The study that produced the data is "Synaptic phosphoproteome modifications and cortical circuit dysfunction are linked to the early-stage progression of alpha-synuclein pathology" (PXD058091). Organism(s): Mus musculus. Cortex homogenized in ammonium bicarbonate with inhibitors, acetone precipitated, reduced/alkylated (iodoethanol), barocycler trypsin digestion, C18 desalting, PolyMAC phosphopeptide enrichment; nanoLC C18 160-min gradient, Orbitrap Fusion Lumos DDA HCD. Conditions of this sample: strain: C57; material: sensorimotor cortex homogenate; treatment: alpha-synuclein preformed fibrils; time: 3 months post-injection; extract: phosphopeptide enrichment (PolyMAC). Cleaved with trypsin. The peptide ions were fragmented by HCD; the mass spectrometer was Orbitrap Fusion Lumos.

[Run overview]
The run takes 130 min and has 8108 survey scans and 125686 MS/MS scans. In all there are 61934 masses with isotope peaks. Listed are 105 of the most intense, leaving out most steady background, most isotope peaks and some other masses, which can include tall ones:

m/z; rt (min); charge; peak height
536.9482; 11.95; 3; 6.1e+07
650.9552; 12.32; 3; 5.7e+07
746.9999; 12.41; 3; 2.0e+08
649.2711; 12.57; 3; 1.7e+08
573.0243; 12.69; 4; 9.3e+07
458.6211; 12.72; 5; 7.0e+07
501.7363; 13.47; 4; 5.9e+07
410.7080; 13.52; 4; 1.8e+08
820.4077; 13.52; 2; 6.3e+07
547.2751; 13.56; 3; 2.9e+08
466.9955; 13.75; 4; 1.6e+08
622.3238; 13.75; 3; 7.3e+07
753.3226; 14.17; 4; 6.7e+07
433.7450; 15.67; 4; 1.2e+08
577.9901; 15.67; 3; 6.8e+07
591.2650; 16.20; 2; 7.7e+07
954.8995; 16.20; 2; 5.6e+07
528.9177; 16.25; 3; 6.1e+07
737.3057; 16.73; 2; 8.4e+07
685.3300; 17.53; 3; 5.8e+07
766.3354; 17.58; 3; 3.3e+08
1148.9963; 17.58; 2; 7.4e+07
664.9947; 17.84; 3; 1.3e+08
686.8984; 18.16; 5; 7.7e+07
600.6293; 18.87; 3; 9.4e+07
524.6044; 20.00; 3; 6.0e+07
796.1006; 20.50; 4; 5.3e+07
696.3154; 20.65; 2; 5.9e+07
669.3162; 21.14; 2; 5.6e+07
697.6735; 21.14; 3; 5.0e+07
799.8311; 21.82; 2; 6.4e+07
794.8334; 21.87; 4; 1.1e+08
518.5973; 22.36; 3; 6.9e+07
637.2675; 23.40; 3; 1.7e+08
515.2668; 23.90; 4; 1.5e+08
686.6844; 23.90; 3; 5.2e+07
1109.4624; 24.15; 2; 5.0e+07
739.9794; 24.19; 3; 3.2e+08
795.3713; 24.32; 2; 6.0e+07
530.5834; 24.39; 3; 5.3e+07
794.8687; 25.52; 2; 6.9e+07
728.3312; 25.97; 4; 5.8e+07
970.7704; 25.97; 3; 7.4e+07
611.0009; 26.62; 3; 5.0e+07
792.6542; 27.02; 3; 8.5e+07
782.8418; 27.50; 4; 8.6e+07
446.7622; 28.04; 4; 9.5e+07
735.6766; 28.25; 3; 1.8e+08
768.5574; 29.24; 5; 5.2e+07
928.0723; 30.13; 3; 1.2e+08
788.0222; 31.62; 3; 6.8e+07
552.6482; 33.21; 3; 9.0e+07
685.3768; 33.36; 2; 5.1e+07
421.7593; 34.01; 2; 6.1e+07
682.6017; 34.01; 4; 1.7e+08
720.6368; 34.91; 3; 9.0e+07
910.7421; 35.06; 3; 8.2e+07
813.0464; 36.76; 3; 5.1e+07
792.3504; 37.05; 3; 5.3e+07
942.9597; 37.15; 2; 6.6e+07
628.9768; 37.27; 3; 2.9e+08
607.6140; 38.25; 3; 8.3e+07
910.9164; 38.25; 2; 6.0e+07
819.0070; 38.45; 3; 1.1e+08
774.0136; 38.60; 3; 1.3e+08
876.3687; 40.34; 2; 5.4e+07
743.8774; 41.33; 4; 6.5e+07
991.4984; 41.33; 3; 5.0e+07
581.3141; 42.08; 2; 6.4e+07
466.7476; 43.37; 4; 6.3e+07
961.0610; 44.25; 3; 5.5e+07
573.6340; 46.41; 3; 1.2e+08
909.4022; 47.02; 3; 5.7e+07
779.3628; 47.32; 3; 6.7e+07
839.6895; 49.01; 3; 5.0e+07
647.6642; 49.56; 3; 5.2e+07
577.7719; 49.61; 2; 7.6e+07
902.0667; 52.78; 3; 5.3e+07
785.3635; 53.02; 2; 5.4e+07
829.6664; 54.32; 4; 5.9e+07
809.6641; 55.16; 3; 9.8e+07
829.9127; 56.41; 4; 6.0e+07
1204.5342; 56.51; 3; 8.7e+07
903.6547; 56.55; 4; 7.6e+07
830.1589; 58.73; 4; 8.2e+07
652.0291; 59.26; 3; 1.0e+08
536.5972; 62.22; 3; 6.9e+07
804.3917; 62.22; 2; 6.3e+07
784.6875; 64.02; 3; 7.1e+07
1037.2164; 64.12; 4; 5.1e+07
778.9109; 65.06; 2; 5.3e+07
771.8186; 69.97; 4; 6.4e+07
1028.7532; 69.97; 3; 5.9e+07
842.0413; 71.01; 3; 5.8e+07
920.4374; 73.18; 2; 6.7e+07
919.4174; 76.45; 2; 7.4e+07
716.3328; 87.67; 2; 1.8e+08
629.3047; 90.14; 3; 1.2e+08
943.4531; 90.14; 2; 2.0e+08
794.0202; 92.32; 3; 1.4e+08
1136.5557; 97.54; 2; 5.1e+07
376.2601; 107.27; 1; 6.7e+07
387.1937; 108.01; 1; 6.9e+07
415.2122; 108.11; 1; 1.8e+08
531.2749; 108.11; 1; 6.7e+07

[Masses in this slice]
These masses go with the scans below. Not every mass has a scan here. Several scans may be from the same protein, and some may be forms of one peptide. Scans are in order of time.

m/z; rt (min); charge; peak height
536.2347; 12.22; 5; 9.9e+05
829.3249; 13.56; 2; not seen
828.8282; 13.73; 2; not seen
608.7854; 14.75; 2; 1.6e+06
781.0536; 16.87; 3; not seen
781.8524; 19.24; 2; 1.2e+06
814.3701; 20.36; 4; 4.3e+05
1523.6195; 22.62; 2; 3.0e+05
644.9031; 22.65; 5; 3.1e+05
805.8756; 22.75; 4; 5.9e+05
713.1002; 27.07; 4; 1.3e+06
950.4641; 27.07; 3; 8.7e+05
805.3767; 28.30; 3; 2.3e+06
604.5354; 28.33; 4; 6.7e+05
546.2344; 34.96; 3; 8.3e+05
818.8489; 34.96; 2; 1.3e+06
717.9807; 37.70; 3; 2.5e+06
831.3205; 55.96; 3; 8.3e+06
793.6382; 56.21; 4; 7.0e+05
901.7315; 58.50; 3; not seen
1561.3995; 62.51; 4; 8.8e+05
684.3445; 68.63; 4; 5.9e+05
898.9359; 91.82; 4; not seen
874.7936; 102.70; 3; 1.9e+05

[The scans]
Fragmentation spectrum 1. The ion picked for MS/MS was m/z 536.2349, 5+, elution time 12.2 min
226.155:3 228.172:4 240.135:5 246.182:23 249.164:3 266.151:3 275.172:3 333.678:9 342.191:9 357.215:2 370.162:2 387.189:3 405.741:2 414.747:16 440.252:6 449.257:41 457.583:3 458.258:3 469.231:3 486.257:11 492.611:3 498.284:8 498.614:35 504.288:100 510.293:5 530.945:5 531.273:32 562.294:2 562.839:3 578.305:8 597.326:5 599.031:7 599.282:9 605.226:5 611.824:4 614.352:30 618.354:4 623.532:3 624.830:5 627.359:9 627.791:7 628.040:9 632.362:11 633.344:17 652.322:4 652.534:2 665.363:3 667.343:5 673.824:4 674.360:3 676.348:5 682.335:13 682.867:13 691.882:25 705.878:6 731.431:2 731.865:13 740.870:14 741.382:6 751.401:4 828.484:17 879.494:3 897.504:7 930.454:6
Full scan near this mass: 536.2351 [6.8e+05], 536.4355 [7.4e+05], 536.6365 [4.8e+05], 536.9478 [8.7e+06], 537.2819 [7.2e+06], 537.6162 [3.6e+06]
Top candidate: ADGS[Phospho]HREDDEDSKPKPNSDLEAGK (low); ADGSHREDDEDS[Phospho]KPKPNSDLEAGK (very low)
From: Sodium channel protein type 8 subunit alpha (Scn8a, Q9WTU3), if the peptide is right
Matched peaks for the leading candidate:
- 275.172: y3
- 387.189: y4-NH3
- 457.583: y13+++
- 578.305: y11++
- 605.226: b11-H3PO4++
- 633.344: y12-H2O++
- 930.454: y9

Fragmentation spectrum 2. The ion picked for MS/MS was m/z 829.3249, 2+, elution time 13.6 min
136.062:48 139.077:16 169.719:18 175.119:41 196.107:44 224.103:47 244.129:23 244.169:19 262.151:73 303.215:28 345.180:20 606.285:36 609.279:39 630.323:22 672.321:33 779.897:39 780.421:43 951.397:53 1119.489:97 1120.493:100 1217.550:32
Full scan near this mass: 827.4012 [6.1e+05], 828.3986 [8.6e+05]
Top candidate: DTGS[Phospho]PPASEEATGDSR selected as M+1 (high); DT[Phospho]GSPPASEEATGDSR selected as M+1 (very low)
From: KICSTOR complex protein ITFG2 (Itfg2, Q91WI7)
Matched peaks for the leading candidate:
- 175.119: y1
- 262.151: y2
- 606.285: y6
- 951.397: y9
- 1119.489: y11
- 1120.493: y11 isotope

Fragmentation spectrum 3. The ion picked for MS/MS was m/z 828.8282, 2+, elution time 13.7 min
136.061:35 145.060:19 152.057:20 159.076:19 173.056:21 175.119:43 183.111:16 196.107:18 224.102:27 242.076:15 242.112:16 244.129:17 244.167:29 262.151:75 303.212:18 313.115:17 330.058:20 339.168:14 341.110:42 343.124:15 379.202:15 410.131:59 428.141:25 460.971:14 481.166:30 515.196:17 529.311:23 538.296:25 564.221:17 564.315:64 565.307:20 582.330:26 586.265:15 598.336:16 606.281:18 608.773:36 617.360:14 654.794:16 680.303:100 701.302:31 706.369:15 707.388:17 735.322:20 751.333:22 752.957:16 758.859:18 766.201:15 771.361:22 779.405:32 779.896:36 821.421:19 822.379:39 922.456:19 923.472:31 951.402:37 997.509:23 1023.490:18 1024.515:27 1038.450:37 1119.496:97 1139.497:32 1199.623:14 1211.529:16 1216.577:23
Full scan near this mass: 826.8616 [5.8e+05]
Top candidate: DTGS[Phospho]PPASEEATGDSR (moderate); DT[Phospho]GSPPASEEATGDSR (very low)
From: KICSTOR complex protein ITFG2 (Itfg2, Q91WI7), if the peptide is right
Matched peaks for the leading candidate:
- 175.119: y1
- 262.151: y2
- 343.124: b4-H3PO4
- 606.281: y6
- 608.773: y12++
- 735.322: y7
- 951.402: y9
- 1119.496: y11

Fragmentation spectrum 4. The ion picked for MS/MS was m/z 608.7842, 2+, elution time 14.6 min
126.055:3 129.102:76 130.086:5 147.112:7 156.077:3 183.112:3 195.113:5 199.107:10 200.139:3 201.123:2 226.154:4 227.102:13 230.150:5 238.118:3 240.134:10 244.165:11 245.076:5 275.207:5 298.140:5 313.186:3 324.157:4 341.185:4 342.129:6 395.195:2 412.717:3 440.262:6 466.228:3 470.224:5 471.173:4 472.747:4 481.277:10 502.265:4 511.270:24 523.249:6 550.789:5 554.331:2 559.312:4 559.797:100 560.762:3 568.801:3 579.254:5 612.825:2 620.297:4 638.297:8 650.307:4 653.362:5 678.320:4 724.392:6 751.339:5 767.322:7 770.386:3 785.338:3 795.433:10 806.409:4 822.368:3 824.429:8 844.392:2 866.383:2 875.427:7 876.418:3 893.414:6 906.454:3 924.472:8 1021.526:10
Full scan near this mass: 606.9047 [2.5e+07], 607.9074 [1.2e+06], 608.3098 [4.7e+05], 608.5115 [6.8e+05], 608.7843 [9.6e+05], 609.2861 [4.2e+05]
Top candidate: PPEAATAPAS[Phospho]PK (very high)
From: Neural cell adhesion molecule 1 (Ncam1, P13595)
Matched peaks:
- 129.102: y1-H2O
- 130.086: y1-NH3
- 147.112: y1
- 195.113: b2
- 199.107: int. PE-CO
- 226.154: y2-H2O
- 227.102: int. PE
- 240.134: int. APA
- 244.165: y2
- 298.140: int. PEA
- 313.186: y3-H3PO4
- 324.157: b3
- 341.185: int. ATAP
- 395.195: b4
- 466.228: b5
- 470.224: int. PEAAT
- 481.277: y5-H3PO4
- 511.270: y11-H3PO4++
- 559.797: prec-H3PO4++
- 579.254: y5
- 620.297: b7-H2O
- 653.362: y7-H3PO4
- 724.392: y8-H3PO4
- 751.339: y7
- 795.433: y9-H3PO4
- 806.409: b9
- 822.368: y8
- 875.427: b10-H3PO4
- 893.414: y9
- 924.472: y10-H3PO4
- 1021.526: y11-H3PO4

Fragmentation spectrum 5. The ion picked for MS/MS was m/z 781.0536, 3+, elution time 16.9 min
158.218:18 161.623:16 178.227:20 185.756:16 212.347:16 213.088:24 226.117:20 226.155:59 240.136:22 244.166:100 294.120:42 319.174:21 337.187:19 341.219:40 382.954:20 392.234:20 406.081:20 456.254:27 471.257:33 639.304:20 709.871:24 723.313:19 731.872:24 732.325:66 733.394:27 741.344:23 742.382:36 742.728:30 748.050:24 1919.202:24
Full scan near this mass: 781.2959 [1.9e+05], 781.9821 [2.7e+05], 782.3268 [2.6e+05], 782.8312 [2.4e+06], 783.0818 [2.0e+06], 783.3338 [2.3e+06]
Top candidate: HVKLLS[Phospho]TNM[Oxidation]GLKVT[Phospho]WDPPK selected as M+1 (low); HVKLLST[Phospho]NM[Oxidation]GLKVT[Phospho]WDPPK selected as M+1 (very low); HVKLLS[Phospho]T[Phospho]NM[Oxidation]GLKVTWDPPK selected as M+1 (very low)
From: Fibronectin type III domain-containing protein 1 (Fndc1, A0A6I8MWX0), if the peptide is right
Matched peaks for the leading candidate:
- 226.155: y2-H2O
- 244.166: y2
- 341.219: y3
- 456.254: y4
- 709.871: b12++
- 741.344: y12++
- 748.050: prec-H3PO4+++

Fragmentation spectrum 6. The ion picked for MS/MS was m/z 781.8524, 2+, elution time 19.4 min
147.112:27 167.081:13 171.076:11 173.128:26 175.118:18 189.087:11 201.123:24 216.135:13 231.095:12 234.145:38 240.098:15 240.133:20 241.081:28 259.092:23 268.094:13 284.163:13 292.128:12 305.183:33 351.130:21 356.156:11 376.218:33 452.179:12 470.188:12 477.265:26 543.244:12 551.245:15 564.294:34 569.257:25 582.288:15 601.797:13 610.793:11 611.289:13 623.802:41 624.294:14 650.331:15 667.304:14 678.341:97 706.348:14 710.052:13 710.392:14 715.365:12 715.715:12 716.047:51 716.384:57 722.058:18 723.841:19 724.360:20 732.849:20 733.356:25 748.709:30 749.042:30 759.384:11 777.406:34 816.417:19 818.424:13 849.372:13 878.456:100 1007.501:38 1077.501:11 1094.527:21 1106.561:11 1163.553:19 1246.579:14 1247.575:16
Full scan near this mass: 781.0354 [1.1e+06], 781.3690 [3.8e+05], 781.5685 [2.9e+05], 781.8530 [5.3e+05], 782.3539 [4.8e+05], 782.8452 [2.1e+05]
Top candidate: LSTS[Phospho]SETVNSTAASK (moderate); LST[Phospho]SSETVNSTAASK (very low); LS[Phospho]TSSETVNSTAASK (very low)
From: Neuronal tyrosine-phosphorylated phosphoinositide-3-kinase adapter 2 (Nyap2, Q8BM65)
Matched peaks for the leading candidate:
- 147.112: y1
- 171.076: int. ST-H2O
- 173.128: a2
- 189.087: int. ST
- 201.123: b2
- 216.135: y2-H2O
- 231.095: int. ET
- 234.145: y2
- 284.163: b3-H2O
- 305.183: y3
- 376.218: y4
- 477.265: y5
- 564.294: y6
- 582.288: y12-H3PO4++
- 678.341: y7
- 777.406: y8
- 878.456: y9
- 1007.501: y10
- 1077.501: y11-NH3
- 1094.527: y11
- 1163.553: y12-H3PO4

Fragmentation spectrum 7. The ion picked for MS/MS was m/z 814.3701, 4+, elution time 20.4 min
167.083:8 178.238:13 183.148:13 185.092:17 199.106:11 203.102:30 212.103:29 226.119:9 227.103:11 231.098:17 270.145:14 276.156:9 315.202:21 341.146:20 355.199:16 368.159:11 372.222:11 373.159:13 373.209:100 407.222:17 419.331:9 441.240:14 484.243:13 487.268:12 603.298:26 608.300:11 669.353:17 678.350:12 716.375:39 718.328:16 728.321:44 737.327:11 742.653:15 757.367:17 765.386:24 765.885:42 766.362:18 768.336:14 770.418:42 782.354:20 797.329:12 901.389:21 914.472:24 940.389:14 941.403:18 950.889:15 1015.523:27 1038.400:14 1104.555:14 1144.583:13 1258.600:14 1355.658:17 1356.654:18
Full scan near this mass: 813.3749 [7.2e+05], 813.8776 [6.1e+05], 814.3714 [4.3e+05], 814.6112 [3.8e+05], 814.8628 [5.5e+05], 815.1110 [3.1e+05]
Top candidate: TEEERT[Phospho]PN[Deamidated]HDGGKHTEPNETTPLTEPEK (low); TEEERT[Phospho]PNHDGGKHTEPNETTPLTEPEK selected as M+1 (very low)
From: a variant or close relative of Neural cell adhesion molecule 1 (Ncam1, P13595)
Matched peaks for the leading candidate:
- 199.106: int. TP
- 203.102: a2
- 212.103: int. PN
- 227.103: int. EP
- 231.098: b2
- 276.156: y2
- 341.146: int. EPN
- 355.199: y3-H2O
- 368.159: int. HTE
- 373.209: y3
- 407.222: y7++
- 484.243: y4-H2O
- 603.298: y5
- 678.350: y12++
- 716.375: y6
- 728.321: b6-H3PO4
- 901.389: b16-H3PO4++
- 914.472: y8
- 940.389: b8-H3PO4
- 1015.523: y9
- 1144.583: y10
- 1258.600: y11
- 1355.658: y12
- 1356.654: y12 isotope

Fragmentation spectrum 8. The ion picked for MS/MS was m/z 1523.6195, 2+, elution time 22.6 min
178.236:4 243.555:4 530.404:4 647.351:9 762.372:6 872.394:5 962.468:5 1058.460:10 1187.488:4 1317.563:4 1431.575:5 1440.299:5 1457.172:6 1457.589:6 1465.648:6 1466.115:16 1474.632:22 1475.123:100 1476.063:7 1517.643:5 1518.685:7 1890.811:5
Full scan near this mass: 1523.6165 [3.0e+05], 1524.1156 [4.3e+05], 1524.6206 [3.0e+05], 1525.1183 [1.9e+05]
Top candidate: KVEEEQEADEEDVS[Phospho]EEEAEDREGASK (high)
From: Thioredoxin-related transmembrane protein 1 (Tmx1, Q8VBT0)
Matched peaks:
- 647.351: y6
- 762.372: y7
- 872.394: b7
- 962.468: y9
- 1058.460: b9
- 1187.488: b10
- 1431.575: b12
- 1474.632: prec-H3PO4++
- 1517.643: y14-H3PO4
- 1890.811: y17-H3PO4

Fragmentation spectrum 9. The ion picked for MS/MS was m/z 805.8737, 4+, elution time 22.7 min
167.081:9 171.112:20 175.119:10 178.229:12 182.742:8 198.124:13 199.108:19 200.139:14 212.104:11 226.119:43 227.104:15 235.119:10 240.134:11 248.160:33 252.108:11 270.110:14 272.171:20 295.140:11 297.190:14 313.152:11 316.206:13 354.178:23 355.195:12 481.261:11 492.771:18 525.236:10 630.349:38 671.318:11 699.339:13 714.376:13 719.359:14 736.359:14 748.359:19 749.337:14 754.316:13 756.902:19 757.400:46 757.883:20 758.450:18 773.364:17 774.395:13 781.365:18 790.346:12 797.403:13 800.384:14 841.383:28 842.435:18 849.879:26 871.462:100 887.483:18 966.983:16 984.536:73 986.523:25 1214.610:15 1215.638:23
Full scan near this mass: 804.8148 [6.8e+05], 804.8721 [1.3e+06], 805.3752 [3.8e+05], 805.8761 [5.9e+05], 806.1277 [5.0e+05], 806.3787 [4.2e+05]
Top candidate: TPNHDGGKHTEPNETT[Phospho]PLTEPEKGPVETK (low); TPNHDGGKHT[Phospho]EPNETTPLTEPEKGPVETK (very low); TPNHDGGKHTEPNET[Phospho]TPLTEPEKGPVETK (very low); T[Phospho]PNHDGGKHTEPNETTPLTEPEKGPVETK (very low)
From: a variant or close relative of Neural cell adhesion molecule 1 (Ncam1, P13595)
Matched peaks for the leading candidate:
- 171.112: a2
- 199.108: b2
- 248.160: y2
- 295.140: b3-H2O
- 313.152: b3
- 355.195: int. PEK
- 492.771: y9++
- 630.349: y6
- 758.450: y7
- 790.346: b8-NH3
- 849.879: b16-H3PO4++
- 887.483: y8
- 984.536: y9
- 1214.610: y11

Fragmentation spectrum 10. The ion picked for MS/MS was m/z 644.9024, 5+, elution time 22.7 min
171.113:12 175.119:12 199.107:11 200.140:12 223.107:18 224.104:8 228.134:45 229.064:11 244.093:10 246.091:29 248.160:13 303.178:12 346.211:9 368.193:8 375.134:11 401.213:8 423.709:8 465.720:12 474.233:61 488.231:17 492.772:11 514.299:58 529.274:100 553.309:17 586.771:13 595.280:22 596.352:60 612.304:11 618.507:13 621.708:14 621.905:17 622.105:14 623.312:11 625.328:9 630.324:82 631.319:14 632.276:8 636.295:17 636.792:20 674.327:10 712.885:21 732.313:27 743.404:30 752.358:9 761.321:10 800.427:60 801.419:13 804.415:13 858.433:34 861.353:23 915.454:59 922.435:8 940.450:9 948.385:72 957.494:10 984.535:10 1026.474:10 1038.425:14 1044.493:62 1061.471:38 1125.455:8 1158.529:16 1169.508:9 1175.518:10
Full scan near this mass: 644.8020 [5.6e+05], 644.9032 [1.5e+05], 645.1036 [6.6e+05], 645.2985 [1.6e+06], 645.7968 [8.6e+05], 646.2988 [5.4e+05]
Top candidate: TPNHDGGKHTEPNETT[Phospho]PLTEPEKGPVETK (very low); T[Phospho]PNHDGGKHTEPNETTPLTEPEKGPVETK (very low); TPNHDGGKHTEPNET[Phospho]TPLTEPEKGPVETK (very low); TPNHDGGKHT[Phospho]EPNETTPLTEPEKGPVETK (very low)
From: a variant or close relative of Neural cell adhesion molecule 1 (Ncam1, P13595), if the peptide is right
Matched peaks for the leading candidate:
- 171.113: a2
- 199.107: b2
- 248.160: y2
- 492.772: y9++
- 636.295: b12++
- 636.792: b12++ isotope
- 712.885: y13++
- 984.535: y9
Likely interfering peptide: MNEDGLTPEQR, charge 2, m/z 645.30; its peaks: y1 175.119, b2 246.091, y2 303.178, b3 375.134, y4 529.274, y5 630.324, y6 743.404, y7 800.427, y8 915.454, y9 1044.493

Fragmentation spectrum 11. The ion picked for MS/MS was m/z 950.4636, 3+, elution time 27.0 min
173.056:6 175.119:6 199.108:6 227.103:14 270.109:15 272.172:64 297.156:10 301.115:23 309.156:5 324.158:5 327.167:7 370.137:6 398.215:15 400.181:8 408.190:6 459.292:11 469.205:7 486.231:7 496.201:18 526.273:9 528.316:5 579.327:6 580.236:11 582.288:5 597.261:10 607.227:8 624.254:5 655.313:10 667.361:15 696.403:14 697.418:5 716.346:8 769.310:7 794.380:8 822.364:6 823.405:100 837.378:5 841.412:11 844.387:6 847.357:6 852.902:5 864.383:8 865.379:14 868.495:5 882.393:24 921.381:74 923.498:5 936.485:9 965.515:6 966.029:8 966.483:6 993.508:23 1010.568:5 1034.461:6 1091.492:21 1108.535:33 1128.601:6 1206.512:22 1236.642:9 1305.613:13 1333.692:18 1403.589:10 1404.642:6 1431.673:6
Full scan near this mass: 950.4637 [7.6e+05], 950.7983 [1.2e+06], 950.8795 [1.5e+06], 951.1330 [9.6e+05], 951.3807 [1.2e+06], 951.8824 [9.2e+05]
Top candidate: GPDPEPTQPGTVKNPPEAATAPAS[Phospho]PKSK (high)
From: Neural cell adhesion molecule 1 (Ncam1, P13595)
Matched peaks:
- 270.109: b3
- 309.156: int. NPP
- 327.167: int. PTQ
- 459.292: y4
- 496.201: b5
- 528.316: y5-H3PO4
- 582.288: int. PTQPGT
- 667.361: y14-H3PO4++
- 696.403: y7-H3PO4
- 716.346: y14++
- 794.380: y7
- 822.364: b8
- 868.495: y9-H3PO4
- 965.515: y20-H3PO4++
- 1010.568: y11-H3PO4
- 1091.492: y11-NH3
- 1108.535: y11
- 1128.601: y23-H3PO4++
- 1236.642: y13-H3PO4
- 1333.692: y14-H3PO4
- 1431.673: y14

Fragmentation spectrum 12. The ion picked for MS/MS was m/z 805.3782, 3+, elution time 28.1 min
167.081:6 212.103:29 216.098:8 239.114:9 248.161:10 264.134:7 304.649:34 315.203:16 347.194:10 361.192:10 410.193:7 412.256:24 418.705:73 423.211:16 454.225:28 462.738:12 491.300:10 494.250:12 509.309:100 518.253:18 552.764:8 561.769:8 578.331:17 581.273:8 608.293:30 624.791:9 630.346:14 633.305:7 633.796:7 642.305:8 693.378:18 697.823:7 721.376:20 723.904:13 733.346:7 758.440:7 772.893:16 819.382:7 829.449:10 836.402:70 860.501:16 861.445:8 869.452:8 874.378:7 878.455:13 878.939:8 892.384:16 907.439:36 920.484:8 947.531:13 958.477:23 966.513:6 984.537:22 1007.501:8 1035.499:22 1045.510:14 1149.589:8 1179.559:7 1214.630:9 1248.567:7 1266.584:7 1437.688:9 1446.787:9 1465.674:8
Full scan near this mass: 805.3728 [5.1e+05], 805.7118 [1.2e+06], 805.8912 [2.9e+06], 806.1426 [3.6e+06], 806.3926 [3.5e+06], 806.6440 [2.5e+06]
Top candidate: HTEPNETT[Phospho]PLTEPEKGPVETK (moderate); HTEPNET[Phospho]TPLTEPEKGPVETK (very low)
From: a variant or close relative of Neural cell adhesion molecule 1 (Ncam1, P13595)
Matched peaks for the leading candidate:
- 239.114: b2
- 248.161: y2
- 630.346: y6
- 758.440: y7
- 869.452: y16-H3PO4++
- 892.384: b8-H3PO4
- 984.537: y9
- 1214.630: y11

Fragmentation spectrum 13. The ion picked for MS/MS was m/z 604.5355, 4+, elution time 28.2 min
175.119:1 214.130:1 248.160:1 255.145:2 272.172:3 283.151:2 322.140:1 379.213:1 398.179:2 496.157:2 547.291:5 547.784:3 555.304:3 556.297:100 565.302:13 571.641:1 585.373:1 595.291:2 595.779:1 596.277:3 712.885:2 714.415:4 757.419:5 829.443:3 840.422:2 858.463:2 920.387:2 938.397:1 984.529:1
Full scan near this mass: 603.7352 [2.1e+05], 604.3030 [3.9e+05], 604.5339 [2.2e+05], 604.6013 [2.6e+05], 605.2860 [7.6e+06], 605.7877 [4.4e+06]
Top candidate: unidentified

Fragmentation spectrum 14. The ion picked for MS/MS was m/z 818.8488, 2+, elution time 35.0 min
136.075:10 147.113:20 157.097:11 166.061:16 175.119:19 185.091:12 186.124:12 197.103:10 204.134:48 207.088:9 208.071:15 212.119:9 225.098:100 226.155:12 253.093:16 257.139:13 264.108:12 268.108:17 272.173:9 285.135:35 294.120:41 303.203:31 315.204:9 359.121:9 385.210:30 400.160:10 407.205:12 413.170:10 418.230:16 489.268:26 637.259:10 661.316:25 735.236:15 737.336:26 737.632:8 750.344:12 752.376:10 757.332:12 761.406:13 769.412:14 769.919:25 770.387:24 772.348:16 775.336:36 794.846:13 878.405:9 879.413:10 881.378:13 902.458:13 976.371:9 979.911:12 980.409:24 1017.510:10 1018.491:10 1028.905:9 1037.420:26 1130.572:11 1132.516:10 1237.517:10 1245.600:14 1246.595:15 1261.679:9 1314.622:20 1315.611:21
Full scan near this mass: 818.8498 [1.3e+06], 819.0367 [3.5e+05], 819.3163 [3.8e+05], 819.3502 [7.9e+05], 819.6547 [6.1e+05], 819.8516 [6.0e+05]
Top candidate: SHS[Phospho]LDDLQGDADVGK (very high)
From: SAM and SH3 domain-containing protein 1 (Sash1, P59808)
Matched peaks:
- 147.113: y1
- 157.097: int. VG
- 186.124: y2-H2O
- 197.103: a2
- 204.134: y2
- 207.088: b2-H2O
- 225.098: b2
- 294.120: b3-H3PO4
- 303.203: y3
- 359.121: int. GDAD
- 407.205: b4-H3PO4
- 418.230: y4
- 489.268: y5
- 637.259: b6-H3PO4
- 661.316: y7
- 735.236: b6
- 750.344: b7-H3PO4
- 772.348: y8-NH3
- 775.336: y14++
- 878.405: b8-H3PO4
- 902.458: y9
- 976.371: b8
- 1132.516: y11
- 1245.600: y12
- 1246.595: y12 isotope
- 1314.622: y13-H3PO4

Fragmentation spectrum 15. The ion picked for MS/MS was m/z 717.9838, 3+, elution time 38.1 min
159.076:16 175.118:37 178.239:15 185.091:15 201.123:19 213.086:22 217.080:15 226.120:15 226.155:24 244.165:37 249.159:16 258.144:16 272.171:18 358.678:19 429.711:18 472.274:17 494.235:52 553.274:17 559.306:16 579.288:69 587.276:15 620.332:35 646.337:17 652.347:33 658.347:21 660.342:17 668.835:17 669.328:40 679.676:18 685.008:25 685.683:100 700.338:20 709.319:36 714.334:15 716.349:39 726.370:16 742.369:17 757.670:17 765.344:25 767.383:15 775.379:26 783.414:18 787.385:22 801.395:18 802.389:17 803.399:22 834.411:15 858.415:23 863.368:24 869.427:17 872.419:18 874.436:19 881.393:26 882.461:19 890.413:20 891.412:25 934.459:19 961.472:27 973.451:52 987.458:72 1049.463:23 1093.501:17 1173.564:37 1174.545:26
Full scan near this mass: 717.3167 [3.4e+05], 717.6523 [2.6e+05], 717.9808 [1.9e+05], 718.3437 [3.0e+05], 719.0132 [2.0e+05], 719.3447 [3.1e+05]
Top candidate: SLGSEEINPVHT[Phospho]DNFQER (high); SLGS[Phospho]EEINPVHTDNFQER (very low)
From: Fractalkine (Cx3cl1, O35188)
Matched peaks for the leading candidate:
- 175.118: y1
- 201.123: b2
- 258.144: b3
- 579.288: y4
- 716.349: b7
- 891.412: y7-H3PO4

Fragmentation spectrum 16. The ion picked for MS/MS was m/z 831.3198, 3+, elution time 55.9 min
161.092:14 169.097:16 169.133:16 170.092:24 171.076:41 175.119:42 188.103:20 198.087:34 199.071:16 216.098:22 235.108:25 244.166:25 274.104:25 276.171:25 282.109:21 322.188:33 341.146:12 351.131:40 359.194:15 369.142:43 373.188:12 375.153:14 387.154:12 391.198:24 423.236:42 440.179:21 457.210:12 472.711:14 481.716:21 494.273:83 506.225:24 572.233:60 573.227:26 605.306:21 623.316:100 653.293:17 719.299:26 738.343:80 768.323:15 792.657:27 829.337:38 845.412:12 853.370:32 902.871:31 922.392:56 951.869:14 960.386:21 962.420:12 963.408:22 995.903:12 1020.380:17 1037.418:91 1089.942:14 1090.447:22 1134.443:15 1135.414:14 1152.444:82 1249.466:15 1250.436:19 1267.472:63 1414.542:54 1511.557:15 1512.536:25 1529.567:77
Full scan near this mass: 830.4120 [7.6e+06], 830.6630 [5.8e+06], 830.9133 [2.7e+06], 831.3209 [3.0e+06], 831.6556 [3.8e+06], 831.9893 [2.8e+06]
Top candidate: QSTSADFKDFDDDS[Phospho]DDEATFR (very high)
From: Poly(A) binding protein, cytoplasmic 1-like 2A (Pabpc1l2a, A0ABA7IW68)
Matched peaks:
- 175.119: y1
- 188.103: a2
- 198.087: b2-H2O
- 199.071: b2-NH3
- 216.098: b2
- 274.104: int. SAD
- 276.171: int. FK
- 322.188: y2
- 375.153: int. TSAD
- 387.154: b4-NH3
- 391.198: int. DFK
- 423.236: y3
- 457.210: b5-H2O
- 481.716: b9-H2O++
- 494.273: y4
- 506.225: int. DFKD
- 572.233: b6-H2O
- 605.306: y5-H2O
- 623.316: y5
- 719.299: b7-H2O
- 738.343: y6
- 829.337: y14-H3PO4++
- 853.370: y7
- 902.871: y15-H3PO4++
- 922.392: y8-H3PO4
- 951.869: y15++
- 960.386: y16-H3PO4++
- 962.420: b9-H2O
- 963.408: b9-NH3
- 995.903: y17-H3PO4++
- 1020.380: y8
- 1037.418: y9-H3PO4
- 1089.942: y19-H3PO4++
- 1090.447: y19-H3PO4++ isotope
- 1135.414: y9
- 1152.444: y10-H3PO4
- 1250.436: y10
- 1267.472: y11-H3PO4
- 1414.542: y12-H3PO4
- 1512.536: y12
- 1529.567: y13-H3PO4

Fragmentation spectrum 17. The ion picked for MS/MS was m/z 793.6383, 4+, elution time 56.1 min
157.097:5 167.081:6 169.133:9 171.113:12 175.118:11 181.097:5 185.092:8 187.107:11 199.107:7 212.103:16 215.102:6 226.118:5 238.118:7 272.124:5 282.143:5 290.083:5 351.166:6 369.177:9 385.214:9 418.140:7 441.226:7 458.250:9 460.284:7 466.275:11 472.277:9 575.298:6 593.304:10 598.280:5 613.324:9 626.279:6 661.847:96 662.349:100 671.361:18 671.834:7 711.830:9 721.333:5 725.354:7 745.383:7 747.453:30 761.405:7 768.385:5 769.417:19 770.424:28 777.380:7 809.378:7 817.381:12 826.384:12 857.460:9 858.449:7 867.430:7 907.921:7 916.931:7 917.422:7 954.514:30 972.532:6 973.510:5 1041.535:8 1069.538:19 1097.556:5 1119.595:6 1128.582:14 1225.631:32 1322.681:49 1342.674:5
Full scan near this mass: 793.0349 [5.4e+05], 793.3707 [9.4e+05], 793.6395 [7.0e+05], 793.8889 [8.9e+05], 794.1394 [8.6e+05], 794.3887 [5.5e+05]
Top candidate: GTPVHTPKES[Phospho]PAGTPNPTPPSSPSVGGVPWR (moderate); GTPVHTPKESPAGT[Phospho]PNPTPPSSPSVGGVPWR (very low)
From: Serine/threonine-protein kinase BRSK2 (Brsk2, Q69Z98), if the peptide is right
Matched peaks for the leading candidate:
- 157.097: int. VG
- 167.081: int. PS-H2O
- 171.113: int. TP-CO
- 175.118: y1
- 181.097: int. TP-H2O
- 185.092: int. PS
- 187.107: int. SV
- 199.107: int. TP
- 212.103: int. PN
- 226.118: int. PAG
- 238.118: b3-H2O
- 272.124: int. PSS
- 282.143: int. PPS
- 369.177: int. PPSS
- 441.226: y3-NH3
- 458.250: y3
- 575.298: b6-H2O
- 593.304: b6
- 613.324: y12++
- 661.847: y13++
- 662.349: y13++ isotope
- 671.361: y6
- 671.834: b14-H3PO4++
- 711.830: b14-H2O++
- 770.424: y7
- 777.380: b16-H3PO4++
- 826.384: b16++
- 857.460: y8
- 954.514: y9
- 1128.582: y11
- 1225.631: y12
- 1322.681: y13
- 1342.674: b14-H3PO4

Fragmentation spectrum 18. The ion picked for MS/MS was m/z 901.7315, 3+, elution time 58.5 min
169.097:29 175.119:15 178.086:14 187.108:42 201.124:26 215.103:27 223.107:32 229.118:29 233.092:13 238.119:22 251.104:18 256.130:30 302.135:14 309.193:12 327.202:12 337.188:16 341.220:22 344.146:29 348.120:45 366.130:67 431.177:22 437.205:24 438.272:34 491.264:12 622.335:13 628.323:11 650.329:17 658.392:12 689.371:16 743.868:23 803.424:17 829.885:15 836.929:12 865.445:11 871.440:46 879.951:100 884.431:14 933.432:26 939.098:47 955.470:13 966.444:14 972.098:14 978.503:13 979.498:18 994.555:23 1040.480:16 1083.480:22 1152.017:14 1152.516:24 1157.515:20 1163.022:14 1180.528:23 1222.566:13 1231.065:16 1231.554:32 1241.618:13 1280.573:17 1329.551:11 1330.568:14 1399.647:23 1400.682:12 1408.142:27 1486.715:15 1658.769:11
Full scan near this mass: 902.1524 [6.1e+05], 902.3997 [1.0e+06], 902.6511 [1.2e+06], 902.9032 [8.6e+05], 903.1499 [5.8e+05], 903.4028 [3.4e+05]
Top candidate: not identified

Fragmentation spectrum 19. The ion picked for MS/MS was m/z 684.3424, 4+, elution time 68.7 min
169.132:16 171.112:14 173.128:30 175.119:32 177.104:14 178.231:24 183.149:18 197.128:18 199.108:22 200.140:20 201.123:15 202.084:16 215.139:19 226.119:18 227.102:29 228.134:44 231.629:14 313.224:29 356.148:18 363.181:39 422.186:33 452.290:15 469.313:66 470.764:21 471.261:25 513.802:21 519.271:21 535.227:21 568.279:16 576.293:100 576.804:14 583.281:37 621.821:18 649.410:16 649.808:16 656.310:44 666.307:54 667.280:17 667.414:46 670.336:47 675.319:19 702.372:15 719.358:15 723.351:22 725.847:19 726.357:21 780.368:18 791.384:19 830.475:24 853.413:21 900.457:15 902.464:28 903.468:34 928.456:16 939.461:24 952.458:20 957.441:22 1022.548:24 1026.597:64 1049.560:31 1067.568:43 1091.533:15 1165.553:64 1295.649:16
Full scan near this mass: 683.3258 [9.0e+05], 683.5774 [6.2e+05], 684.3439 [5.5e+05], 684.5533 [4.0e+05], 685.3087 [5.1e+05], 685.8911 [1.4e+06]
Top candidate: KLQVPTPEEMSNLTPESS[Phospho]PELAKK selected as M+1 (very low); KLQVPTPEEMSNLTPES[Phospho]SPELAKK selected as M+1 (very low)
From: Serine/threonine-protein kinase BRSK2 (Brsk2, Q69Z98), if the peptide is right
Matched peaks for the leading candidate:
- 452.290: b4-NH3
- 469.313: b4
- 583.281: y10++
- 649.410: b6-H2O
- 667.414: b6
- 939.461: y8
- 1022.548: b9
- 1067.568: y10-H3PO4
- 1165.553: y10

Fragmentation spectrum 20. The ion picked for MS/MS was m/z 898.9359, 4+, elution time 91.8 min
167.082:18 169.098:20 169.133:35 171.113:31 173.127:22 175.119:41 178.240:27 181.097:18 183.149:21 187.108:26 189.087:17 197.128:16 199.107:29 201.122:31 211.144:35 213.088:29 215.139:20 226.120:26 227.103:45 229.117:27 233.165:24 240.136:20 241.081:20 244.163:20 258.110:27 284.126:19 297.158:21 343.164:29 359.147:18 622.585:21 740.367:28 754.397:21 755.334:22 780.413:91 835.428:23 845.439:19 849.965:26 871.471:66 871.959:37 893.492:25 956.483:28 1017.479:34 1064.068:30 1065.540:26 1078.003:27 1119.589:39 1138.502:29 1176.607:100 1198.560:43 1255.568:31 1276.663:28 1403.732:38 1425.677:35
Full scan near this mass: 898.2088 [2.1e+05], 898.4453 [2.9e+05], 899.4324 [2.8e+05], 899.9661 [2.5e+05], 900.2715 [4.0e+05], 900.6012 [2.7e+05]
Top candidate: VS[Phospho]PPAS[Phospho]PTLDVELGAGEAPLQGAVGPELPLGGSHGR (low); VSPPAS[Phospho]PT[Phospho]LDVELGAGEAPLQGAVGPELPLGGSHGR (very low); VS[Phospho]PPASPT[Phospho]LDVELGAGEAPLQGAVGPELPLGGSHGR (very low)
From: E3 ubiquitin-protein ligase SH3RF1 (Sh3rf1, Q69ZI1)
Matched peaks for the leading candidate:
- 169.098: b2-H3PO4
- 175.119: y1
- 258.110: int. AGE
- 284.126: int. GPE
- 780.413: y8
- 871.471: y18++
- 893.492: y9
- 1064.068: y23++
- 1119.589: y11
- 1176.607: y12
- 1255.568: b12-H3PO4
- 1403.732: y15
- 1425.677: b14-H3PO4

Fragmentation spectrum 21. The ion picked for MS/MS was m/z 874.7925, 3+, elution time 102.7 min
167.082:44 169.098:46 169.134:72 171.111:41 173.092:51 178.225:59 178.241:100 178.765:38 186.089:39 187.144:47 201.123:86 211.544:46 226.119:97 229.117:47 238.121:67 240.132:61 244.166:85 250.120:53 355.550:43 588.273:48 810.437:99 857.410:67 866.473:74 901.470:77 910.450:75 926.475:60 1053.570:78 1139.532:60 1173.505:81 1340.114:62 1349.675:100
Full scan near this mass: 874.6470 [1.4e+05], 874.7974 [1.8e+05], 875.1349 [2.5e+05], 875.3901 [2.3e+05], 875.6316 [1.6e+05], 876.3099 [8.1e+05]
Top candidate: none found

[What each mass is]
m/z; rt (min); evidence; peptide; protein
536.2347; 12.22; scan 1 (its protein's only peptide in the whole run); ADGS[Phospho]HREDDEDSKPKPNSDLEAGK (only a guess); Scn8a, if the peptide is right (rests on one peptide)
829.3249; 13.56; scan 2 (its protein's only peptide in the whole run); DTGS[Phospho]PPASEEATGDSR selected as M+1 (site uncertain); Itfg2 (rests on one peptide)
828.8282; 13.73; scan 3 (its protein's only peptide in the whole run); DTGS[Phospho]PPASEEATGDSR (uncertain); Itfg2, if the peptide is right (rests on one peptide)
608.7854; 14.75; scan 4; PPEAATAPAS[Phospho]PK; Ncam1
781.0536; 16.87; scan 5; HVKLLS[Phospho]TNM[Oxidation]GLKVT[Phospho]WDPPK selected as M+1 (only a guess); Fndc1, if the peptide is right
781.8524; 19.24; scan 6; LSTS[Phospho]SETVNSTAASK (site uncertain); Nyap2
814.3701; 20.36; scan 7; TEEERT[Phospho]PN[Deamidated]HDGGKHTEPNETTPLTEPEK (uncertain); a variant or close relative of Ncam1
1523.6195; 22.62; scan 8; KVEEEQEADEEDVS[Phospho]EEEAEDREGASK; Tmx1
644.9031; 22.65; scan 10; TPNHDGGKHTEPNETT[Phospho]PLTEPEKGPVETK (only a guess); a variant or close relative of Ncam1, if the peptide is right
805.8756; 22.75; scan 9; TPNHDGGKHTEPNETT[Phospho]PLTEPEKGPVETK (site uncertain); a variant or close relative of Ncam1
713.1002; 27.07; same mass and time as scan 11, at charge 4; GPDPEPTQPGTVKNPPEAATAPAS[Phospho]PKSK; Ncam1
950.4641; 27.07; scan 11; GPDPEPTQPGTVKNPPEAATAPAS[Phospho]PKSK; Ncam1
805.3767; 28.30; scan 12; HTEPNETT[Phospho]PLTEPEKGPVETK (site uncertain); a variant or close relative of Ncam1
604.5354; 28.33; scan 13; unknown; -
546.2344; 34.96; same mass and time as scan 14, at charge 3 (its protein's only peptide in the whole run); SHS[Phospho]LDDLQGDADVGK; Sash1 (rests on one peptide)
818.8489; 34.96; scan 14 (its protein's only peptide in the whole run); SHS[Phospho]LDDLQGDADVGK; Sash1 (rests on one peptide)
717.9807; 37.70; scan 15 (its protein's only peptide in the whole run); SLGSEEINPVHT[Phospho]DNFQER (site uncertain); Cx3cl1 (rests on one peptide)
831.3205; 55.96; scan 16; QSTSADFKDFDDDS[Phospho]DDEATFR; Pabpc1l2a
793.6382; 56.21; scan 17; GTPVHTPKES[Phospho]PAGTPNPTPPSSPSVGGVPWR (uncertain); Brsk2, if the peptide is right
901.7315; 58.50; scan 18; unknown; -
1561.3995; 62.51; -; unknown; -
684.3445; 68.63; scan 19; KLQVPTPEEMSNLTPESS[Phospho]PELAKK selected as M+1 (only a guess); Brsk2, if the peptide is right
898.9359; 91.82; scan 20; VS[Phospho]PPAS[Phospho]PTLDVELGAGEAPLQGAVGPELPLGGSHGR (site uncertain); Sh3rf1
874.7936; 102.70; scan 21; unknown; -

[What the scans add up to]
- Scans 4, 7, 9, 11 and 12: 5 peptides of Neural cell adhesion molecule 1 (Ncam1, P13595) or of its close relatives. Scan 10 may belong here too.